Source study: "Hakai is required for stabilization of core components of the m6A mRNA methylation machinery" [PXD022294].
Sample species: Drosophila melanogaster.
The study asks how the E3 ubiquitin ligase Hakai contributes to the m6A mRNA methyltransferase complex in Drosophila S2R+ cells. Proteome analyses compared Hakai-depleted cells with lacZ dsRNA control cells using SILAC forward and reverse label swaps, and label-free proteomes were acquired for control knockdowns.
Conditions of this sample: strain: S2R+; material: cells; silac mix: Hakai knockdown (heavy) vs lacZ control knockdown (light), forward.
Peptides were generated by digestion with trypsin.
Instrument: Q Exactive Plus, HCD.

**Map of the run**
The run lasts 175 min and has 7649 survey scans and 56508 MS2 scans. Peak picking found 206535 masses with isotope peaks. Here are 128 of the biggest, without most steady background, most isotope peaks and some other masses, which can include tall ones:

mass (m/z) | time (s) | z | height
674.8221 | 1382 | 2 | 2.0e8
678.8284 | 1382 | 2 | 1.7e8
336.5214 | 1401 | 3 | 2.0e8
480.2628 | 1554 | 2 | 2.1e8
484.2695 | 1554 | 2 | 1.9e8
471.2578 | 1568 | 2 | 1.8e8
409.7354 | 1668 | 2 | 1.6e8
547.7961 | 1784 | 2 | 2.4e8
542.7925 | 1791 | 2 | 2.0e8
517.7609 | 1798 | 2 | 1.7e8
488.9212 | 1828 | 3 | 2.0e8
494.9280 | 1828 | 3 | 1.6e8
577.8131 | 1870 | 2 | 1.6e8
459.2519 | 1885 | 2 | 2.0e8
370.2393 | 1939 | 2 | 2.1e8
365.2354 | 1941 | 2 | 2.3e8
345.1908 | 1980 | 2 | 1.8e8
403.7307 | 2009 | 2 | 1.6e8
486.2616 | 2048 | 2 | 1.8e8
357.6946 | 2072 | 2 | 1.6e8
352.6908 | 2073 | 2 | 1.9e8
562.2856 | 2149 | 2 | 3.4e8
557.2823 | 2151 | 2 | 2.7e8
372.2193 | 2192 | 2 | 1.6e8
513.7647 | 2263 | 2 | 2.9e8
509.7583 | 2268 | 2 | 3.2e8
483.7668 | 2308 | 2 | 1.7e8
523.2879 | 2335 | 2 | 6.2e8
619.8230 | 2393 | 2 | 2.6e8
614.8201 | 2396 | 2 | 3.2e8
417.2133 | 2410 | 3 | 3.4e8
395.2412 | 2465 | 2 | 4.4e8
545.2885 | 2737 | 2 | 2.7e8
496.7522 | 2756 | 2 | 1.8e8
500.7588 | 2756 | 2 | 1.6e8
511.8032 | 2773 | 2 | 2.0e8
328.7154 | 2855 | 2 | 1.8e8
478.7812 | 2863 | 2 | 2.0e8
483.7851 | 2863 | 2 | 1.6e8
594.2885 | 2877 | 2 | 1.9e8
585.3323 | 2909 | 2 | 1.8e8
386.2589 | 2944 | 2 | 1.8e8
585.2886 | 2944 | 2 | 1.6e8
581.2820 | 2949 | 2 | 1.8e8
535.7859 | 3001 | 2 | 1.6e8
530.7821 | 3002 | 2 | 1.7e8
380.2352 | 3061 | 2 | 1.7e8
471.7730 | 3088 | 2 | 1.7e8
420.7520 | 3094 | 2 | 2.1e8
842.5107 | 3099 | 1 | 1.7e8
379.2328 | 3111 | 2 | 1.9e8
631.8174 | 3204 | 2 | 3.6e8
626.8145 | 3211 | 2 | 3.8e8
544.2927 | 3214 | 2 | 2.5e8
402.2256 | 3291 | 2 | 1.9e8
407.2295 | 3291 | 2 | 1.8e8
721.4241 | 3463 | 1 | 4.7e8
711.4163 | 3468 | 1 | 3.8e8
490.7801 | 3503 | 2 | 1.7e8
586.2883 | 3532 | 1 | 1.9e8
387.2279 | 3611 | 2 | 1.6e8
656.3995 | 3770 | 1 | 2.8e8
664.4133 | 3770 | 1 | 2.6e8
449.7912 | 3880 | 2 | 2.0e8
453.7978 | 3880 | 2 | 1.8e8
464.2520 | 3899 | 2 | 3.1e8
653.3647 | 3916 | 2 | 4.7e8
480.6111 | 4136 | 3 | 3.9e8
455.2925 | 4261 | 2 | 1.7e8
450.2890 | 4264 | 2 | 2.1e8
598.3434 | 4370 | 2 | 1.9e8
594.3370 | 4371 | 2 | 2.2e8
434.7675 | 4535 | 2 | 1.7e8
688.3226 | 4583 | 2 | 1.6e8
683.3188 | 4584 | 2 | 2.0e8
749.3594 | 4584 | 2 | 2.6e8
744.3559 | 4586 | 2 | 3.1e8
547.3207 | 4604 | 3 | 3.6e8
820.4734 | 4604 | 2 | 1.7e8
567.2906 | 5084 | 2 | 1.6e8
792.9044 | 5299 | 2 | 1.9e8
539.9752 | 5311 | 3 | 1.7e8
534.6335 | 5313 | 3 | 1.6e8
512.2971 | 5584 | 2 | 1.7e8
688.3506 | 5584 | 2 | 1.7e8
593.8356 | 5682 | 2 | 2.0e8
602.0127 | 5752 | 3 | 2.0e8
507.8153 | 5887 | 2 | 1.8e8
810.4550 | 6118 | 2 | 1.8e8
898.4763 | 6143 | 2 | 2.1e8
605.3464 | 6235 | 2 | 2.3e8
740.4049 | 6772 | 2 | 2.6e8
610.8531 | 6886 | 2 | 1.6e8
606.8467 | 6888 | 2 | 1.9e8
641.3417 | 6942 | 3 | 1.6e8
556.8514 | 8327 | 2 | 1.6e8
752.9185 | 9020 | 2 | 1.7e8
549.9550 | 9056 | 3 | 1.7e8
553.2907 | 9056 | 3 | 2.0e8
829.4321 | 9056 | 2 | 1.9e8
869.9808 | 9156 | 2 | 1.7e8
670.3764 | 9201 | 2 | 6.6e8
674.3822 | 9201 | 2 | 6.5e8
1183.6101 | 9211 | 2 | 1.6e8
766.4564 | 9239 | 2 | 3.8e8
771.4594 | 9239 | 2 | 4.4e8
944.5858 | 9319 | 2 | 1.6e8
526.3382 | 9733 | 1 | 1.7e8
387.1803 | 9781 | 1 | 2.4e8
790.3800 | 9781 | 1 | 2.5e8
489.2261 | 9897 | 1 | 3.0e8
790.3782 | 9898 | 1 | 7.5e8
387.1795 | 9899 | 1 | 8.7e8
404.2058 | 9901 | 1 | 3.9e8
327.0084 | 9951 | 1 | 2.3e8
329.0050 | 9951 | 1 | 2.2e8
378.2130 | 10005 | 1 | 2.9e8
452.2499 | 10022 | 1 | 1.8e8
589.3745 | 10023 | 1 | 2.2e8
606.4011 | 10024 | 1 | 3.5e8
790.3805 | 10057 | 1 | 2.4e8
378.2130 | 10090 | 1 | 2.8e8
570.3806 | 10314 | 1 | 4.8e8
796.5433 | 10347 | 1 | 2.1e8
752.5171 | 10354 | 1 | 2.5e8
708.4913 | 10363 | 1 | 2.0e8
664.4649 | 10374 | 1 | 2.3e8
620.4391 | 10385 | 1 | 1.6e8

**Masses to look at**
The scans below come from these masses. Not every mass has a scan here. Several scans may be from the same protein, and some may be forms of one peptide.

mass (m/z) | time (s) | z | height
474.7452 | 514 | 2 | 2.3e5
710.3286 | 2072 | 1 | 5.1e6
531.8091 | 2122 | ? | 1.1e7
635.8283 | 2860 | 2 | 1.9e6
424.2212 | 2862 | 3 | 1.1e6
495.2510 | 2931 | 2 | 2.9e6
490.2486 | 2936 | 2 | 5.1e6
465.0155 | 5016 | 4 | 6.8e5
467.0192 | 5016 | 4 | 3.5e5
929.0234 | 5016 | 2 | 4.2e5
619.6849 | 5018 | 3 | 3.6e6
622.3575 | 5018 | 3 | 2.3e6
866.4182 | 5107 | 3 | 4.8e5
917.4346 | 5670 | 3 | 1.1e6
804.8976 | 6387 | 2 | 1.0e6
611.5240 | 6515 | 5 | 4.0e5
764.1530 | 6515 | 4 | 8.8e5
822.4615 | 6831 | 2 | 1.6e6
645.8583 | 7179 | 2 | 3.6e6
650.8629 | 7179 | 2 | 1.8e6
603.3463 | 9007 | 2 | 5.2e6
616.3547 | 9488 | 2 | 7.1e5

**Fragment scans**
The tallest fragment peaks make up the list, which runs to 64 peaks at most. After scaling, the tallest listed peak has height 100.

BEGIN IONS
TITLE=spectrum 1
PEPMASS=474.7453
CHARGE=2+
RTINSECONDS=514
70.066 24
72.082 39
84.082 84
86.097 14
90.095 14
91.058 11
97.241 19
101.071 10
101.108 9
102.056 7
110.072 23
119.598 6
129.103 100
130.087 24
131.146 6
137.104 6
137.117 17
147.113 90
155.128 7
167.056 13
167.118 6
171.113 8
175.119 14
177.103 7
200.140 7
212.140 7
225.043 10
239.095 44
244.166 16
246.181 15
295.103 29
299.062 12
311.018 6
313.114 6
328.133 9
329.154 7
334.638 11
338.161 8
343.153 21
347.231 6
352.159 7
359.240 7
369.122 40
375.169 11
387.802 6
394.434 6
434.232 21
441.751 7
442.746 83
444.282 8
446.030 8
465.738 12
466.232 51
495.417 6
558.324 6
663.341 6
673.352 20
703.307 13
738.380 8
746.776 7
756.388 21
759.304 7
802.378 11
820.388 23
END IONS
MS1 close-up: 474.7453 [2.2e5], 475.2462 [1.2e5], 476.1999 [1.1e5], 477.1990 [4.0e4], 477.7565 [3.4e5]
First choice: KM(ox)DNPTVK - 99%
Protein: Glycerol-3-phosphate dehydrogenase (Gpo1, Q7K569)
What each peak is:
147.113  y1
246.181  y2
347.231  y3
444.282  y4
558.324  y5
673.352  y6
820.388  y7
703.307  b6
352.159  b6^2
802.378  b7
129.103  y1-18
130.087  y1-17
756.388  y7-64
212.140  b2-64
343.153  b6-18^2
738.380  b7-64
101.108  a1
442.746  precursor-64^2
465.738  precursor-18^2
466.232  precursor-17^2
70.066  P immonium
72.082  V immonium
84.082  K-17 immonium

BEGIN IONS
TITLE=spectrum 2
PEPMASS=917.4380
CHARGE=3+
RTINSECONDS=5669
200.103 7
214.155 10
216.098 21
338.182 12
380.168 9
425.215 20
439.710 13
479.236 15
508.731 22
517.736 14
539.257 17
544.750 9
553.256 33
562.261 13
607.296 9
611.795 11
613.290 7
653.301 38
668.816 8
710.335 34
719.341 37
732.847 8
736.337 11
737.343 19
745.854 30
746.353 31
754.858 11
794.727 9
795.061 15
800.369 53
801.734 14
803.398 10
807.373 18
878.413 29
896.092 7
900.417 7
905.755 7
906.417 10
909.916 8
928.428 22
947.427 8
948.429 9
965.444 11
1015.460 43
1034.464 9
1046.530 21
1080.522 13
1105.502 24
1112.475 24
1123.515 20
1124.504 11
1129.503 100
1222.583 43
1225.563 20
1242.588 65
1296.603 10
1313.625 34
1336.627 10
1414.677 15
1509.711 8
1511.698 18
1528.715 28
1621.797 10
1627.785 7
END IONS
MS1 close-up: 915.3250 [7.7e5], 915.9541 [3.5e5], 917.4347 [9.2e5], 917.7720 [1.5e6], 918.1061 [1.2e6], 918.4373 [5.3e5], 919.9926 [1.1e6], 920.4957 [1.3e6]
First choice: NQHVQEAASSAVNTAINSQFNNSRY - 99%
Protein: Secretory carrier-associated membrane protein (Scamp, Q9NHD7)
What each peak is:
338.182  y2
425.215  y3
539.257  y4
653.301  y5
800.369  y6
928.428  y7
1015.460  y8
1129.503  y9
1242.588  y10
1313.625  y11
1414.677  y12
1528.715  y13
1627.785  y14
380.168  b3
479.236  b4
607.296  b5
736.337  b6
807.373  b7
878.413  b8
439.710  b8^2
965.444  b9
1123.515  b11
562.261  b11^2
1222.583  b12
611.795  b12^2
1336.627  b13
668.816  b13^2
719.341  b14^2
754.858  b15^2
1621.797  b16
1112.475  y9-17
1225.563  y10-17
613.290  y10-17^2
1296.603  y11-17
1511.698  y13-17
947.427  b9-18
1034.464  b10-18
517.736  b10-18^2
1105.502  b11-18
553.256  b11-18^2
710.335  b14-18^2
745.854  b15-18^2
746.353  b15-17^2
216.098  int(NT)
948.429  b9-18+i

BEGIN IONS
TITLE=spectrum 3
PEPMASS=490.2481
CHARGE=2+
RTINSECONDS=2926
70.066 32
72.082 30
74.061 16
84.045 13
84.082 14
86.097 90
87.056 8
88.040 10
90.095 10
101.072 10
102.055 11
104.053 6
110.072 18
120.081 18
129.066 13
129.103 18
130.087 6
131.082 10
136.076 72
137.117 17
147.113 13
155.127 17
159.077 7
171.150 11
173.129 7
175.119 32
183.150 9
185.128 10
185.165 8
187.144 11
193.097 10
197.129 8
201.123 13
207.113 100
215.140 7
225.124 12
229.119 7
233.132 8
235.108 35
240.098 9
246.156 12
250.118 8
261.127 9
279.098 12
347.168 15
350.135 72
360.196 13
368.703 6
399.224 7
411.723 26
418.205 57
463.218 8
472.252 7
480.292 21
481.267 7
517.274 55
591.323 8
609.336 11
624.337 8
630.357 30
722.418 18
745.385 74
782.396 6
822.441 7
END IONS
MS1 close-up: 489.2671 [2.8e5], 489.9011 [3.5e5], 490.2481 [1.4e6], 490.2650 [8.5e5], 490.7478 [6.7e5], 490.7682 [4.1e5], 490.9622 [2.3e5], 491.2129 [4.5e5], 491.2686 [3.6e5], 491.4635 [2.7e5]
First choice: AYDLVAGDR - 99%
Protein: Glycerol-3-phosphate dehydrogenase (Gpo1, Q7K569)
What each peak is:
175.119  y1
347.168  y3
418.205  y4
517.274  y5
630.357  y6
745.385  y7
235.108  b2
350.135  b3
463.218  b4
207.113  a2
101.072  int(AG-28)
129.066  int(AG)
201.123  int(DL-28)
229.119  int(DL)
279.098  int(YD)
399.224  int(DLVA)
72.082  V immonium
86.097  L/I immonium
88.040  D immonium
136.076  Y immonium

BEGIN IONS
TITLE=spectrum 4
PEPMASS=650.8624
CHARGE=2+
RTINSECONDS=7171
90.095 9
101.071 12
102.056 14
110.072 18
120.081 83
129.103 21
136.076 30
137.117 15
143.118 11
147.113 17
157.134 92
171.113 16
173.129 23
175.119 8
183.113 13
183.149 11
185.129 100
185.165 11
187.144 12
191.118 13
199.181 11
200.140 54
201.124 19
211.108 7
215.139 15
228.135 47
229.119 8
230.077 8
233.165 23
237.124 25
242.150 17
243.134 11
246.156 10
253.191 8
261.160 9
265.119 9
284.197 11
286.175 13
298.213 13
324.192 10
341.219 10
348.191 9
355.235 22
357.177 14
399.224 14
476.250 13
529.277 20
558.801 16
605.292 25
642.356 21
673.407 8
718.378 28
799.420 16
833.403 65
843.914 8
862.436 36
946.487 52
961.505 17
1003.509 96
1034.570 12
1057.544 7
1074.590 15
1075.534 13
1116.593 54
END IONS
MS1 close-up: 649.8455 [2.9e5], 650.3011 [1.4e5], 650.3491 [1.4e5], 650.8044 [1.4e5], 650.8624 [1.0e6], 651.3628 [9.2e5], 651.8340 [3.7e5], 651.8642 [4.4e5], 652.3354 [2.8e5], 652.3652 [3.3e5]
First choice: AILGLDLEQYR(+10) - 99%
Protein: Glycerol-3-phosphate dehydrogenase (Gpo1, Q7K569)
What each peak is:
348.191  y2
476.250  y3
605.292  y4
718.378  y5
833.403  y6
946.487  y7
1003.509  y8
558.801  y9^2
185.129  b2
298.213  b3
355.235  b4
1116.593  b10
157.134  a2
143.118  int(LG-28)
171.113  int(LG)
201.124  int(LD-28)
215.139  int(LE-28)
229.119  int(LD)
243.134  int(LE)
284.197  int(ILG)
399.224  int(LGLD)
101.071  Q immonium
102.056  E immonium
136.076  Y immonium

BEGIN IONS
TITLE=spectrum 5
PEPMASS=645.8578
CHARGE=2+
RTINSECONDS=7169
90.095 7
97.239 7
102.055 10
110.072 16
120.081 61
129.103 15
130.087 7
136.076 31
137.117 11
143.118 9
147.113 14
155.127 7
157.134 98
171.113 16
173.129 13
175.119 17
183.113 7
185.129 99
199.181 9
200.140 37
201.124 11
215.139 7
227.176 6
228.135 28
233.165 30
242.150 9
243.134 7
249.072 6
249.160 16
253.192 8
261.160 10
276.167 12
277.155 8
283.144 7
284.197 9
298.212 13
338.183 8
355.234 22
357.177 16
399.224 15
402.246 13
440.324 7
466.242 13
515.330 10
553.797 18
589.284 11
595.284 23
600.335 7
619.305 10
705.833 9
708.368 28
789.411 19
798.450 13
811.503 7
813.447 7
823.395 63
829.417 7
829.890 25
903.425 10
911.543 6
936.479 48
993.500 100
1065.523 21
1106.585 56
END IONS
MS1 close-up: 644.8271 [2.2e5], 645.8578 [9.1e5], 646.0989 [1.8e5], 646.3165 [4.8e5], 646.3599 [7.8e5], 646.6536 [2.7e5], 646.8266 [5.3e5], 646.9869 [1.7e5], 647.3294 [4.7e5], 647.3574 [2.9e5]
Relative to scan 4, the neutral mass is about 10.01 Da lighter. The peaks in common include scan 4's b2, b3 and b4. Moved by the same mass: that scan's y2 to 338.183, y3 to 466.242, y4 to 595.284, y5 to 708.368, y6 to 823.395.
First choice: AILGLDLEQYR - 99%
Protein: Glycerol-3-phosphate dehydrogenase (Gpo1, Q7K569)
What each peak is:
175.119  y1
338.183  y2
466.242  y3
595.284  y4
708.368  y5
823.395  y6
936.479  y7
993.500  y8
1106.585  y9
553.797  y9^2
185.129  b2
298.212  b3
355.234  b4
157.134  a2
143.118  int(LG-28)
171.113  int(LG)
199.181  int(IL-28)
215.139  int(LE-28)
227.176  int(IL)
243.134  int(LE)
284.197  int(ILG)
399.224  int(LGLD)
102.055  E immonium
136.076  Y immonium

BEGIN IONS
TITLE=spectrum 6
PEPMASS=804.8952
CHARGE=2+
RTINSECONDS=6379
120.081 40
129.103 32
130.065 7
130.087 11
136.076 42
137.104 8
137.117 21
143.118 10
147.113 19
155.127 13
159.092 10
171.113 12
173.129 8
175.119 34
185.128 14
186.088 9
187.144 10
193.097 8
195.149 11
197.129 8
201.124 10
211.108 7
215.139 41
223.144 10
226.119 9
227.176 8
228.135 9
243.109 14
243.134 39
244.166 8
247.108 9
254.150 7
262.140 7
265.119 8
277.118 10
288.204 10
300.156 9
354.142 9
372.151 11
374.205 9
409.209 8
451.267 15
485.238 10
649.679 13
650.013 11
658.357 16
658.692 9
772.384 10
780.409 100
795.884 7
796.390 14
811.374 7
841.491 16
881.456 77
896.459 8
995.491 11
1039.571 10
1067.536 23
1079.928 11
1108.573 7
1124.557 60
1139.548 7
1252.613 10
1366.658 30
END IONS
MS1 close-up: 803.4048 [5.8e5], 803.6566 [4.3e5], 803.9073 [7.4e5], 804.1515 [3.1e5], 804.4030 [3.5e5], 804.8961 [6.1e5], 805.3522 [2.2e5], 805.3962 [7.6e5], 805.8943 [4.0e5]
First choice: IEGGQGWTPTMYIR - 99%
Protein: Glycerol-3-phosphate dehydrogenase (Gpo1, Q7K569)
What each peak is:
175.119  y1
288.204  y2
451.267  y3
780.409  y6
881.456  y7
1067.536  y8
1124.557  y9
1252.613  y10
1366.658  y12
243.134  b2
300.156  b3
485.238  b5
811.374  b8-18
215.139  a2
795.884  precursor-18^2
796.390  precursor-17^2
186.088  int(GQ)
243.109  int(GGQ)
372.151  int(EGGQ)
136.076  Y immonium
159.092  W immonium

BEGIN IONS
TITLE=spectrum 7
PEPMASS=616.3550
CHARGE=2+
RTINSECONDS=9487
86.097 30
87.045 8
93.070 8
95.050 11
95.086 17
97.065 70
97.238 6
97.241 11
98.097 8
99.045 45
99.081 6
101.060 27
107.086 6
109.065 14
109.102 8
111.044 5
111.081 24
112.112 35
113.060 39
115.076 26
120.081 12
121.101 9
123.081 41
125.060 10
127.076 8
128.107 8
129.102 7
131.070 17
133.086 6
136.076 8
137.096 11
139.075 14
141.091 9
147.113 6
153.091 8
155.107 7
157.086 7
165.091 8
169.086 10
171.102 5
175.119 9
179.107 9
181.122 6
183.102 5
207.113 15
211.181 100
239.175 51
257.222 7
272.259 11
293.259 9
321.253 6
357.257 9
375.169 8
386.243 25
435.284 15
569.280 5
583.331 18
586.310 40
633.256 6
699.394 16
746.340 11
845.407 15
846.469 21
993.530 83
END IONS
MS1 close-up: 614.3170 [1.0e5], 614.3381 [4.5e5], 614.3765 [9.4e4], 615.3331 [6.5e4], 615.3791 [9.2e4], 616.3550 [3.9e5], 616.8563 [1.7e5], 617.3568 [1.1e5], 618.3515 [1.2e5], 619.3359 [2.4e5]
First choice: (+26)-VIFFLPWQR - 80%
Protein: Glycerol-3-phosphate dehydrogenase (Gpo1, Q7K569), if the peptide is right
What each peak is:
175.119  y1
586.310  y4
699.394  y5
846.469  y6
993.530  y7
239.175  b2
386.243  b3
569.280  y4-17
98.097  a1
211.181  a2
86.097  L/I immonium
120.081  F immonium

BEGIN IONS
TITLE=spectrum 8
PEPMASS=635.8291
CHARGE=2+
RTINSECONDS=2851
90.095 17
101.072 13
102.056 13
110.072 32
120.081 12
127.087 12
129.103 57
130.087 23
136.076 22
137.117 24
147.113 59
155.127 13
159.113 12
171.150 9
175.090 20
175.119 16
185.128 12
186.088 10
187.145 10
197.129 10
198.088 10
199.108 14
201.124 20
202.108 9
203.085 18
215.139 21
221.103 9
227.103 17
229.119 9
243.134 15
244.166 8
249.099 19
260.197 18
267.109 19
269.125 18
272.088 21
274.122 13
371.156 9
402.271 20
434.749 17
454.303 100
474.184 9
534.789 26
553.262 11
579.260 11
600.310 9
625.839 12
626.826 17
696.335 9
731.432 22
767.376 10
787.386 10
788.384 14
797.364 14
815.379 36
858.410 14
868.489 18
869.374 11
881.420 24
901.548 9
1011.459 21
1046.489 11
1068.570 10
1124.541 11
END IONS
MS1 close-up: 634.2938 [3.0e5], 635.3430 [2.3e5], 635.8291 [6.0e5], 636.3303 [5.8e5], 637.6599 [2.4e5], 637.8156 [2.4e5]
First choice: AMAEHTIDAAIK - 99%
Protein: Glycerol-3-phosphate dehydrogenase (Gpo1, Q7K569)
What each peak is:
147.113  y1
260.197  y2
402.271  y4
731.432  y7
868.489  y8
434.749  y8^2
1068.570  y10
534.789  y10^2
600.310  y11^2
203.085  b2
274.122  b3
1011.459  b10
1124.541  b11
129.103  y1-18
130.087  y1-17
175.090  a2
626.826  precursor-18^2
102.056  E immonium
110.072  H immonium

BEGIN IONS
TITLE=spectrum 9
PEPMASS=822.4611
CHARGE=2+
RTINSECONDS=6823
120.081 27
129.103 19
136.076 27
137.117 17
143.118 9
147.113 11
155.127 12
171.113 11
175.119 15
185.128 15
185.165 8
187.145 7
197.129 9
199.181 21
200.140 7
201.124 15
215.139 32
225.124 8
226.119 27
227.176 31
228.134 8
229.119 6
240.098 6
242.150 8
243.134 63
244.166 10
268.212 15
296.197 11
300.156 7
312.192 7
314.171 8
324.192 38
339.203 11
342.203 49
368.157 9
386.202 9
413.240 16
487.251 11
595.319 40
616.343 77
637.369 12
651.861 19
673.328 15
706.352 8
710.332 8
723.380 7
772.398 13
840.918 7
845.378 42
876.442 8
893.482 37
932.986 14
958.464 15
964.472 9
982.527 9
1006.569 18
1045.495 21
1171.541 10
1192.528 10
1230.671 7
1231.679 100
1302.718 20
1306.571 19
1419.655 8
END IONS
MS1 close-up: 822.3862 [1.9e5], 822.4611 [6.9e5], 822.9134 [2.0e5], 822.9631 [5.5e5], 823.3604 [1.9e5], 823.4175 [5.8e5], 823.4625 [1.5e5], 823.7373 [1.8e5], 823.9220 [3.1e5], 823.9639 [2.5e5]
First choice: ELVAPQLGLQPDDLK(+8) - 99%
Protein: E3 ubiquitin-protein ligase parkin (park, Q7KTX7)
What each peak is:
155.127  y1
268.212  y2
595.319  y5
723.380  y6
893.482  y8
1006.569  y9
1231.679  y11
616.343  y11^2
1302.718  y12
651.861  y12^2
243.134  b2
342.203  b3
413.240  b4
137.117  y1-18
706.352  y6-17
225.124  b2-18
324.192  b3-18
215.139  a2
143.118  int(VA-28)
171.113  int(VA)
201.124  int(DL-28)
226.119  int(PQ)
229.119  int(DL)
242.150  int(QL)
339.203  int(PQL)
637.369  int(PQLGLQ)

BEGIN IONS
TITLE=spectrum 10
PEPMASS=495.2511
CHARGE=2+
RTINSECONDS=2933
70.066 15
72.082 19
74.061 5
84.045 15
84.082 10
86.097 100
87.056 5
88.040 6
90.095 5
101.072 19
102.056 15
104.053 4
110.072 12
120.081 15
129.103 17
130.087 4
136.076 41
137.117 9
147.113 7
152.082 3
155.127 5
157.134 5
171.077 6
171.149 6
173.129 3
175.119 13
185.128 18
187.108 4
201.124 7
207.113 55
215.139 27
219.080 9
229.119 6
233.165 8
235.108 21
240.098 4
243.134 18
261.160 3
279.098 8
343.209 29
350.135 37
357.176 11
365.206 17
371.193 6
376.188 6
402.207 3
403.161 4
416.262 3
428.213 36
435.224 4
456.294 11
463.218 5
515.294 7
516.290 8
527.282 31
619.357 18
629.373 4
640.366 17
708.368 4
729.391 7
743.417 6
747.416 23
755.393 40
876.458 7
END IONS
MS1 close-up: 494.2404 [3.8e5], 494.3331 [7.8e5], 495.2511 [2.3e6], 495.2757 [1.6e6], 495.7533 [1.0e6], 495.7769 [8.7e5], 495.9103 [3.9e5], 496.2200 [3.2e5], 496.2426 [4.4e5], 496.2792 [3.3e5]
Compared with scan 3, this peptide measures about 10.01 Da heavier. The peaks in common include that scan's b2, b3 and b4. Moved by the same mass: that scan's y1 to 185.128, y3 to 357.176, y4 to 428.213, y5 to 527.282, y6 to 640.366.
First choice: AYDLVAGDR(+10) - 99%
Protein: Glycerol-3-phosphate dehydrogenase (Gpo1, Q7K569)
What each peak is:
185.128  y1
357.176  y3
428.213  y4
527.282  y5
640.366  y6
755.393  y7
235.108  b2
350.135  b3
463.218  b4
207.113  a2
435.224  a4
201.124  int(DL-28)
229.119  int(DL)
279.098  int(YD)
72.082  V immonium
86.097  L/I immonium
88.040  D immonium
136.076  Y immonium

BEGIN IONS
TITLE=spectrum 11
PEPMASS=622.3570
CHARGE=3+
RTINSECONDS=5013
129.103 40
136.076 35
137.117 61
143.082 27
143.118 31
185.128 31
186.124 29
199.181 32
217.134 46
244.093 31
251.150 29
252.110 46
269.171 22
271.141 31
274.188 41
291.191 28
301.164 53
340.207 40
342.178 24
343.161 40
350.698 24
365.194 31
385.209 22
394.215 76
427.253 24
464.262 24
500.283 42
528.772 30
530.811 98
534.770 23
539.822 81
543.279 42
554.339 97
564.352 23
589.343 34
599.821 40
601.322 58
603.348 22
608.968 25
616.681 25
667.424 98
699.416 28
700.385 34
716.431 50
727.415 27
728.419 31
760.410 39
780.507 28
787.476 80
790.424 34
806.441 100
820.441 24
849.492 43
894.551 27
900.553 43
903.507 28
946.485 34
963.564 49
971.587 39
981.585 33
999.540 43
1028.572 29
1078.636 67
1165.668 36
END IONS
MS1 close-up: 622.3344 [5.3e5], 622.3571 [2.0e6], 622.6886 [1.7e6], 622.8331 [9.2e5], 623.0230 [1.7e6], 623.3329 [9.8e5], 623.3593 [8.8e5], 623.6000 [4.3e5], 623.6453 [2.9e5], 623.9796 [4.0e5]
First choice: NHIVHVSPSNLITIAGGK(+8) - 99%
Protein: Glycerol-3-phosphate dehydrogenase (Gpo1, Q7K569)
What each peak is:
269.171  y3
340.207  y4
554.339  y6
667.424  y7
780.507  y8
894.551  y9
981.585  y10
1078.636  y11
539.822  y11^2
1165.668  y12
252.110  b2
365.194  b3
464.262  b4
601.322  b5
301.164  b5^2
700.385  b6
350.698  b6^2
394.215  b7^2
543.279  b10^2
599.821  b11^2
137.117  y1-18
530.811  y11-18^2
385.209  b7-18^2
534.770  b10-17^2
616.681  precursor-17^3
185.128  int(IA)
251.150  int(HI)

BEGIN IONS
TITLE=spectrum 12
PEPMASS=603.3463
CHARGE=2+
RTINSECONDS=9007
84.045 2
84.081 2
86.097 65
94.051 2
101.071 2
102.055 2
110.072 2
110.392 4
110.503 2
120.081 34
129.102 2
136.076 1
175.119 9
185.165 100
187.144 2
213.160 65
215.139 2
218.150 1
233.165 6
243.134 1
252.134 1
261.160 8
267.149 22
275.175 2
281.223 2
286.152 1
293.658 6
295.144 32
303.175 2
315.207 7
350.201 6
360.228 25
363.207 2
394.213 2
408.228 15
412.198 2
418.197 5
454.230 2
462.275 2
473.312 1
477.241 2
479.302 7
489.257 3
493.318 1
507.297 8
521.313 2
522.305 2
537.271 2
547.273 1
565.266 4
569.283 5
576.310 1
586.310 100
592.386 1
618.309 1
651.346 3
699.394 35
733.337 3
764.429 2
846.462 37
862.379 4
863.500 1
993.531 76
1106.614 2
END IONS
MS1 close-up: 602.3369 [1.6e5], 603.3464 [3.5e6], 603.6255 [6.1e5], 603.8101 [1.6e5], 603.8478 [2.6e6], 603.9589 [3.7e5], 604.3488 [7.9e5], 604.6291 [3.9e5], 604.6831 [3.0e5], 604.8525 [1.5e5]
First choice: VIFFLPWQR - 99%
Protein: Glycerol-3-phosphate dehydrogenase (Gpo1, Q7K569)
What each peak is:
175.119  y1
303.175  y2
489.257  y3
586.310  y4
293.658  y4^2
699.394  y5
350.201  y5^2
846.462  y6
993.531  y7
1106.614  y8
213.160  b2
360.228  b3
507.297  b4
286.152  y2-17
569.283  y4-17
185.165  a2
479.302  a4
233.165  int(IF-28)
261.160  int(IF)
267.149  int(FF-28)
295.144  int(FF)
408.228  int(IFF)
412.198  int(PWQ)
521.313  int(IFFL)
84.045  Q-17 immonium
86.097  L/I immonium
101.071  Q immonium
120.081  F immonium

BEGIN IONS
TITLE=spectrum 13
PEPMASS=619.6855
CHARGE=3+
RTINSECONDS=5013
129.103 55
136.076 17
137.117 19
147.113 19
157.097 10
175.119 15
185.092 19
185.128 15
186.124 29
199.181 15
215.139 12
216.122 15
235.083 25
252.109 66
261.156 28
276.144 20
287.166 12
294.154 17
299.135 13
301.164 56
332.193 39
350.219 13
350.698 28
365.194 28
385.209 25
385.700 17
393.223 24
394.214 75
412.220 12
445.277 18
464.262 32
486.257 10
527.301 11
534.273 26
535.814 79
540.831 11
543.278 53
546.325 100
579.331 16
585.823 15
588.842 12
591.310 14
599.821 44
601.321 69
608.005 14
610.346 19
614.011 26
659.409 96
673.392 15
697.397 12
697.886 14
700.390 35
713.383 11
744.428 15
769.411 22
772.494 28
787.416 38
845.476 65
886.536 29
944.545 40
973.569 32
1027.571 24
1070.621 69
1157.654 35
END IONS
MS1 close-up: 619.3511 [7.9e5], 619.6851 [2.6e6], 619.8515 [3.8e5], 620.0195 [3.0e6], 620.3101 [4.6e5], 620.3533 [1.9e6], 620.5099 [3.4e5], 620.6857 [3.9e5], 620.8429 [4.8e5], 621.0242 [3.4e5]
Relative to scan 11, this peptide measures about 8.01 Da lighter. The peaks in common include scan 11's b4, b5, b5^2, b6, b6^2, b7^2, b10^2 and b11^2. Moved by the same mass: that scan's y3 to 261.156, y4 to 332.193, y6 to 546.325, y7 to 659.409, y8 to 772.494.
First choice: NHIVHVSPSNLITIAGGK - 99%
Protein: Glycerol-3-phosphate dehydrogenase (Gpo1, Q7K569)
What each peak is:
147.113  y1
261.156  y3
332.193  y4
445.277  y5
546.325  y6
659.409  y7
772.494  y8
886.536  y9
973.569  y10
1070.621  y11
535.814  y11^2
1157.654  y12
579.331  y12^2
697.397  y14^2
252.109  b2
365.194  b3
464.262  b4
601.321  b5
301.164  b5^2
700.390  b6
350.698  b6^2
787.416  b7
394.214  b7^2
486.257  b9^2
543.278  b10^2
599.821  b11^2
129.103  y1-18
186.124  y2-18
527.301  y11-17^2
235.083  b2-17
769.411  b7-18
385.209  b7-18^2
385.700  b7-17^2
534.273  b10-18^2
591.310  b11-17^2
697.886  b13-18^2
614.011  precursor-17^3
157.097  int(SP-28)
185.092  int(SP)
185.128  int(IA)
215.139  int(IT)
299.135  int(PSN)
350.219  int(HIV)
412.220  int(PSNL)

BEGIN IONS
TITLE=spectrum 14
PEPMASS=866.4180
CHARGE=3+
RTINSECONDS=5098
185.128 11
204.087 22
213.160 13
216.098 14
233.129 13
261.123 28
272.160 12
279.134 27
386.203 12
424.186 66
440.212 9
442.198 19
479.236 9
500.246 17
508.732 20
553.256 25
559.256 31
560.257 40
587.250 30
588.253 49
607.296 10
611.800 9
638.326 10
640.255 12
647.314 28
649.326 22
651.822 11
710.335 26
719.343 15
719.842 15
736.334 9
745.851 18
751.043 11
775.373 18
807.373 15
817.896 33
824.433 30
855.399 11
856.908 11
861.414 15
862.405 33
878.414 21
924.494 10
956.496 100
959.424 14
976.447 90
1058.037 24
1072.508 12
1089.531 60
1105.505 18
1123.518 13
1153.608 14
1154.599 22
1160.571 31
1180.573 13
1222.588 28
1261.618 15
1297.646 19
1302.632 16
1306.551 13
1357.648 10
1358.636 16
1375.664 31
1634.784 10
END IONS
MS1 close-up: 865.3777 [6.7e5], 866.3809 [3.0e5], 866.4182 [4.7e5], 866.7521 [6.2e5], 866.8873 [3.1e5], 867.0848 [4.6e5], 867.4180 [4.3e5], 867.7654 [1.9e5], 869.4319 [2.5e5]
Against scan 2, the neutral mass is about 153.06 Da lighter. Recurring here: scan 2's b5, b6, b7, b8, b11, b12, b12^2 and b14^2. Moved by the same mass: scan 2's y2 to 185.128 (y1 here), y3 to 272.160 (y2 here), y4 to 386.203 (y3 here), y5 to 500.246 (y4 here), y6 to 647.314 (y5 here).
First choice: NQHVQEAASSAVNTAINSQFNNSR(+10) - 99%
Protein: Secretory carrier-associated membrane protein (Scamp, Q9NHD7)
What each peak is:
185.128  y1
272.160  y2
386.203  y3
500.246  y4
647.314  y5
775.373  y6
862.405  y7
976.447  y8
1089.531  y9
1160.571  y10
1261.618  y11
1375.664  y12
479.236  b4
607.296  b5
736.334  b6
807.373  b7
878.414  b8
1123.518  b11
1222.588  b12
611.800  b12^2
719.343  b14^2
959.424  y8-17
1072.508  y9-17
1357.648  y12-18
1358.636  y12-17
1105.505  b11-18
553.256  b11-18^2
710.335  b14-18^2
745.851  b15-18^2
216.098  int(NT)
719.842  b14^2+i

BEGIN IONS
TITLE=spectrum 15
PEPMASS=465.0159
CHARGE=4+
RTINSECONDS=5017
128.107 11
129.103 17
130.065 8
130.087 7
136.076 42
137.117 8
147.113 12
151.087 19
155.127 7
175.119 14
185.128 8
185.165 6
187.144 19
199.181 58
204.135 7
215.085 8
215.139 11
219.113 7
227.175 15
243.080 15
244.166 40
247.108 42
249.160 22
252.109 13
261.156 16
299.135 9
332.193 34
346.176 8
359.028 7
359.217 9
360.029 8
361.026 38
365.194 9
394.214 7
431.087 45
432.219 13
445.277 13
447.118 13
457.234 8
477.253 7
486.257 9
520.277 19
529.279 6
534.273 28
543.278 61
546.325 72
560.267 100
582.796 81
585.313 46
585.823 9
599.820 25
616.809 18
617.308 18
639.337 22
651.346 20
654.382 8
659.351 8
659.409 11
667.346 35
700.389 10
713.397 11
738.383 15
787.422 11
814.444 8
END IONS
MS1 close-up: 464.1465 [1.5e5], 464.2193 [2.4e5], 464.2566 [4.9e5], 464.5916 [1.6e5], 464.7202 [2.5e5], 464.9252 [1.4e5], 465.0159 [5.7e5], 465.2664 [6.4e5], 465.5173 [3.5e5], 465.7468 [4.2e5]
Same neutral mass as scan 13, at another charge and at about the same time. The peaks in common include that scan's b10^2, b11^2, y1, y3, y4, y5, y6 and y7.
First choice: NHIVHVSPSNLITIAGGK - 99%
Protein: Glycerol-3-phosphate dehydrogenase (Gpo1, Q7K569)
What each peak is:
147.113  y1
204.135  y2
261.156  y3
332.193  y4
445.277  y5
546.325  y6
659.409  y7
252.109  b2
365.194  b3
700.389  b6
787.422  b7
394.214  b7^2
486.257  b9^2
543.278  b10^2
599.820  b11^2
129.103  y1-18
130.087  y1-17
477.253  b9-18^2
534.273  b10-18^2
299.135  int(PSN)

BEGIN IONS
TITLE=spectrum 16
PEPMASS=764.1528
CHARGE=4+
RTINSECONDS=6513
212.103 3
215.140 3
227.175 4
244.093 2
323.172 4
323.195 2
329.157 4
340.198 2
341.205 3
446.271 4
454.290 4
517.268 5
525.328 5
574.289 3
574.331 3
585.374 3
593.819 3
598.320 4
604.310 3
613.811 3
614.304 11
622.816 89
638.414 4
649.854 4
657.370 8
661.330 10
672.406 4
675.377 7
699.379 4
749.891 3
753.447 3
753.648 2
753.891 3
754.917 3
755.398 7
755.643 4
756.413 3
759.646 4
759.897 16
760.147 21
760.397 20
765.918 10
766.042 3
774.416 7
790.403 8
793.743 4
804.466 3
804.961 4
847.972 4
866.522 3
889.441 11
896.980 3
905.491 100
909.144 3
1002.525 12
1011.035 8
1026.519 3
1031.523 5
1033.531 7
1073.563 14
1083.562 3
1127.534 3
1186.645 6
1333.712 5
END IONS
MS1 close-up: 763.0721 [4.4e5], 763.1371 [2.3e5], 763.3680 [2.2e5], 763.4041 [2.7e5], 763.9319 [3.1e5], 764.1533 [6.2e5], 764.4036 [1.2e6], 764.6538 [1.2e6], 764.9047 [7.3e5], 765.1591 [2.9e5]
First choice: RGDVLSAWSGIRPLVSDPNKDDTQSLAR - 90%
Protein: Glycerol-3-phosphate dehydrogenase (Gpo1, Q7K569)
What each peak is:
446.271  y4
574.331  y5
675.377  y6
790.403  y7
1033.531  y9
517.268  y9^2
574.289  y10^2
622.816  y11^2
909.144  y25^3
329.157  b3
699.379  b7
649.854  b12^2
754.917  b14^2
804.466  b15^2
847.972  b16^2
905.491  b17^2
1011.035  b19^2
755.398  b21^3
793.743  b22^3
657.370  y6-18
613.811  y11-18^2
614.304  y11-17^2
896.980  b17-17^2
1002.525  b19-17^2
759.646  precursor-18^4
759.897  precursor-17^4
212.103  int(PN)
340.198  int(PNK)
760.147  precursor-17^4+i
760.397  precursor-17^4+2i
804.961  b15^2+i

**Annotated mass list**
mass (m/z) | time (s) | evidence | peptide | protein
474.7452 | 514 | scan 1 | KM(ox)DNPTVK | Gpo1
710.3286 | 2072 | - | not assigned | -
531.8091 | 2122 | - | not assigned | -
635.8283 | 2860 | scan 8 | AMAEHTIDAAIK | Gpo1
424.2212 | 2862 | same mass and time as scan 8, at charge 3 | AMAEHTIDAAIK | Gpo1
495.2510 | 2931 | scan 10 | AYDLVAGDR(+10) | Gpo1
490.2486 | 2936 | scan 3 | AYDLVAGDR | Gpo1
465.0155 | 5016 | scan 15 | NHIVHVSPSNLITIAGGK | Gpo1
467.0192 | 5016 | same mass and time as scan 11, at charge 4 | NHIVHVSPSNLITIAGGK(+8) | Gpo1
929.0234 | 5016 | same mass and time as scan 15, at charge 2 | NHIVHVSPSNLITIAGGK | Gpo1
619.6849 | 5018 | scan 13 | NHIVHVSPSNLITIAGGK | Gpo1
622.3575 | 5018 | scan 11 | NHIVHVSPSNLITIAGGK(+8) | Gpo1
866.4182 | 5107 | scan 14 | NQHVQEAASSAVNTAINSQFNNSR(+10) | Scamp
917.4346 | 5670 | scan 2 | NQHVQEAASSAVNTAINSQFNNSRY | Scamp
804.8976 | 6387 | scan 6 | IEGGQGWTPTMYIR | Gpo1
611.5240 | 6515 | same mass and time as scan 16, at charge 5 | RGDVLSAWSGIRPLVSDPNKDDTQSLAR | Gpo1
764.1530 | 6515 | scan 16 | RGDVLSAWSGIRPLVSDPNKDDTQSLAR | Gpo1
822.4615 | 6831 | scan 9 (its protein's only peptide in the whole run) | ELVAPQLGLQPDDLK(+8) | park (rests on one peptide)
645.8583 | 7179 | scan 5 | AILGLDLEQYR | Gpo1
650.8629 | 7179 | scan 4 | AILGLDLEQYR(+10) | Gpo1
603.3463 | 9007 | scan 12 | VIFFLPWQR | Gpo1
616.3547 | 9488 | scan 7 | (+26)-VIFFLPWQR (uncertain) | Gpo1, if the peptide is right

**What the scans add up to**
- Scans 1, 3, 4, 5, 6, 8, 10, 11, 12, 13, 15 and 16: 8 peptides of Glycerol-3-phosphate dehydrogenase (Gpo1, Q7K569). These scans cover residues 119-129, 173-181, 292-299, 333-341, 384-429, 435-446 and 464-477 of its 724 residues. Scan 7 may belong here too.
- Scans 2 and 14: 2 peptides of Secretory carrier-associated membrane protein (Scamp, Q9NHD7). These scans cover residues 319-343 of its 343 residues.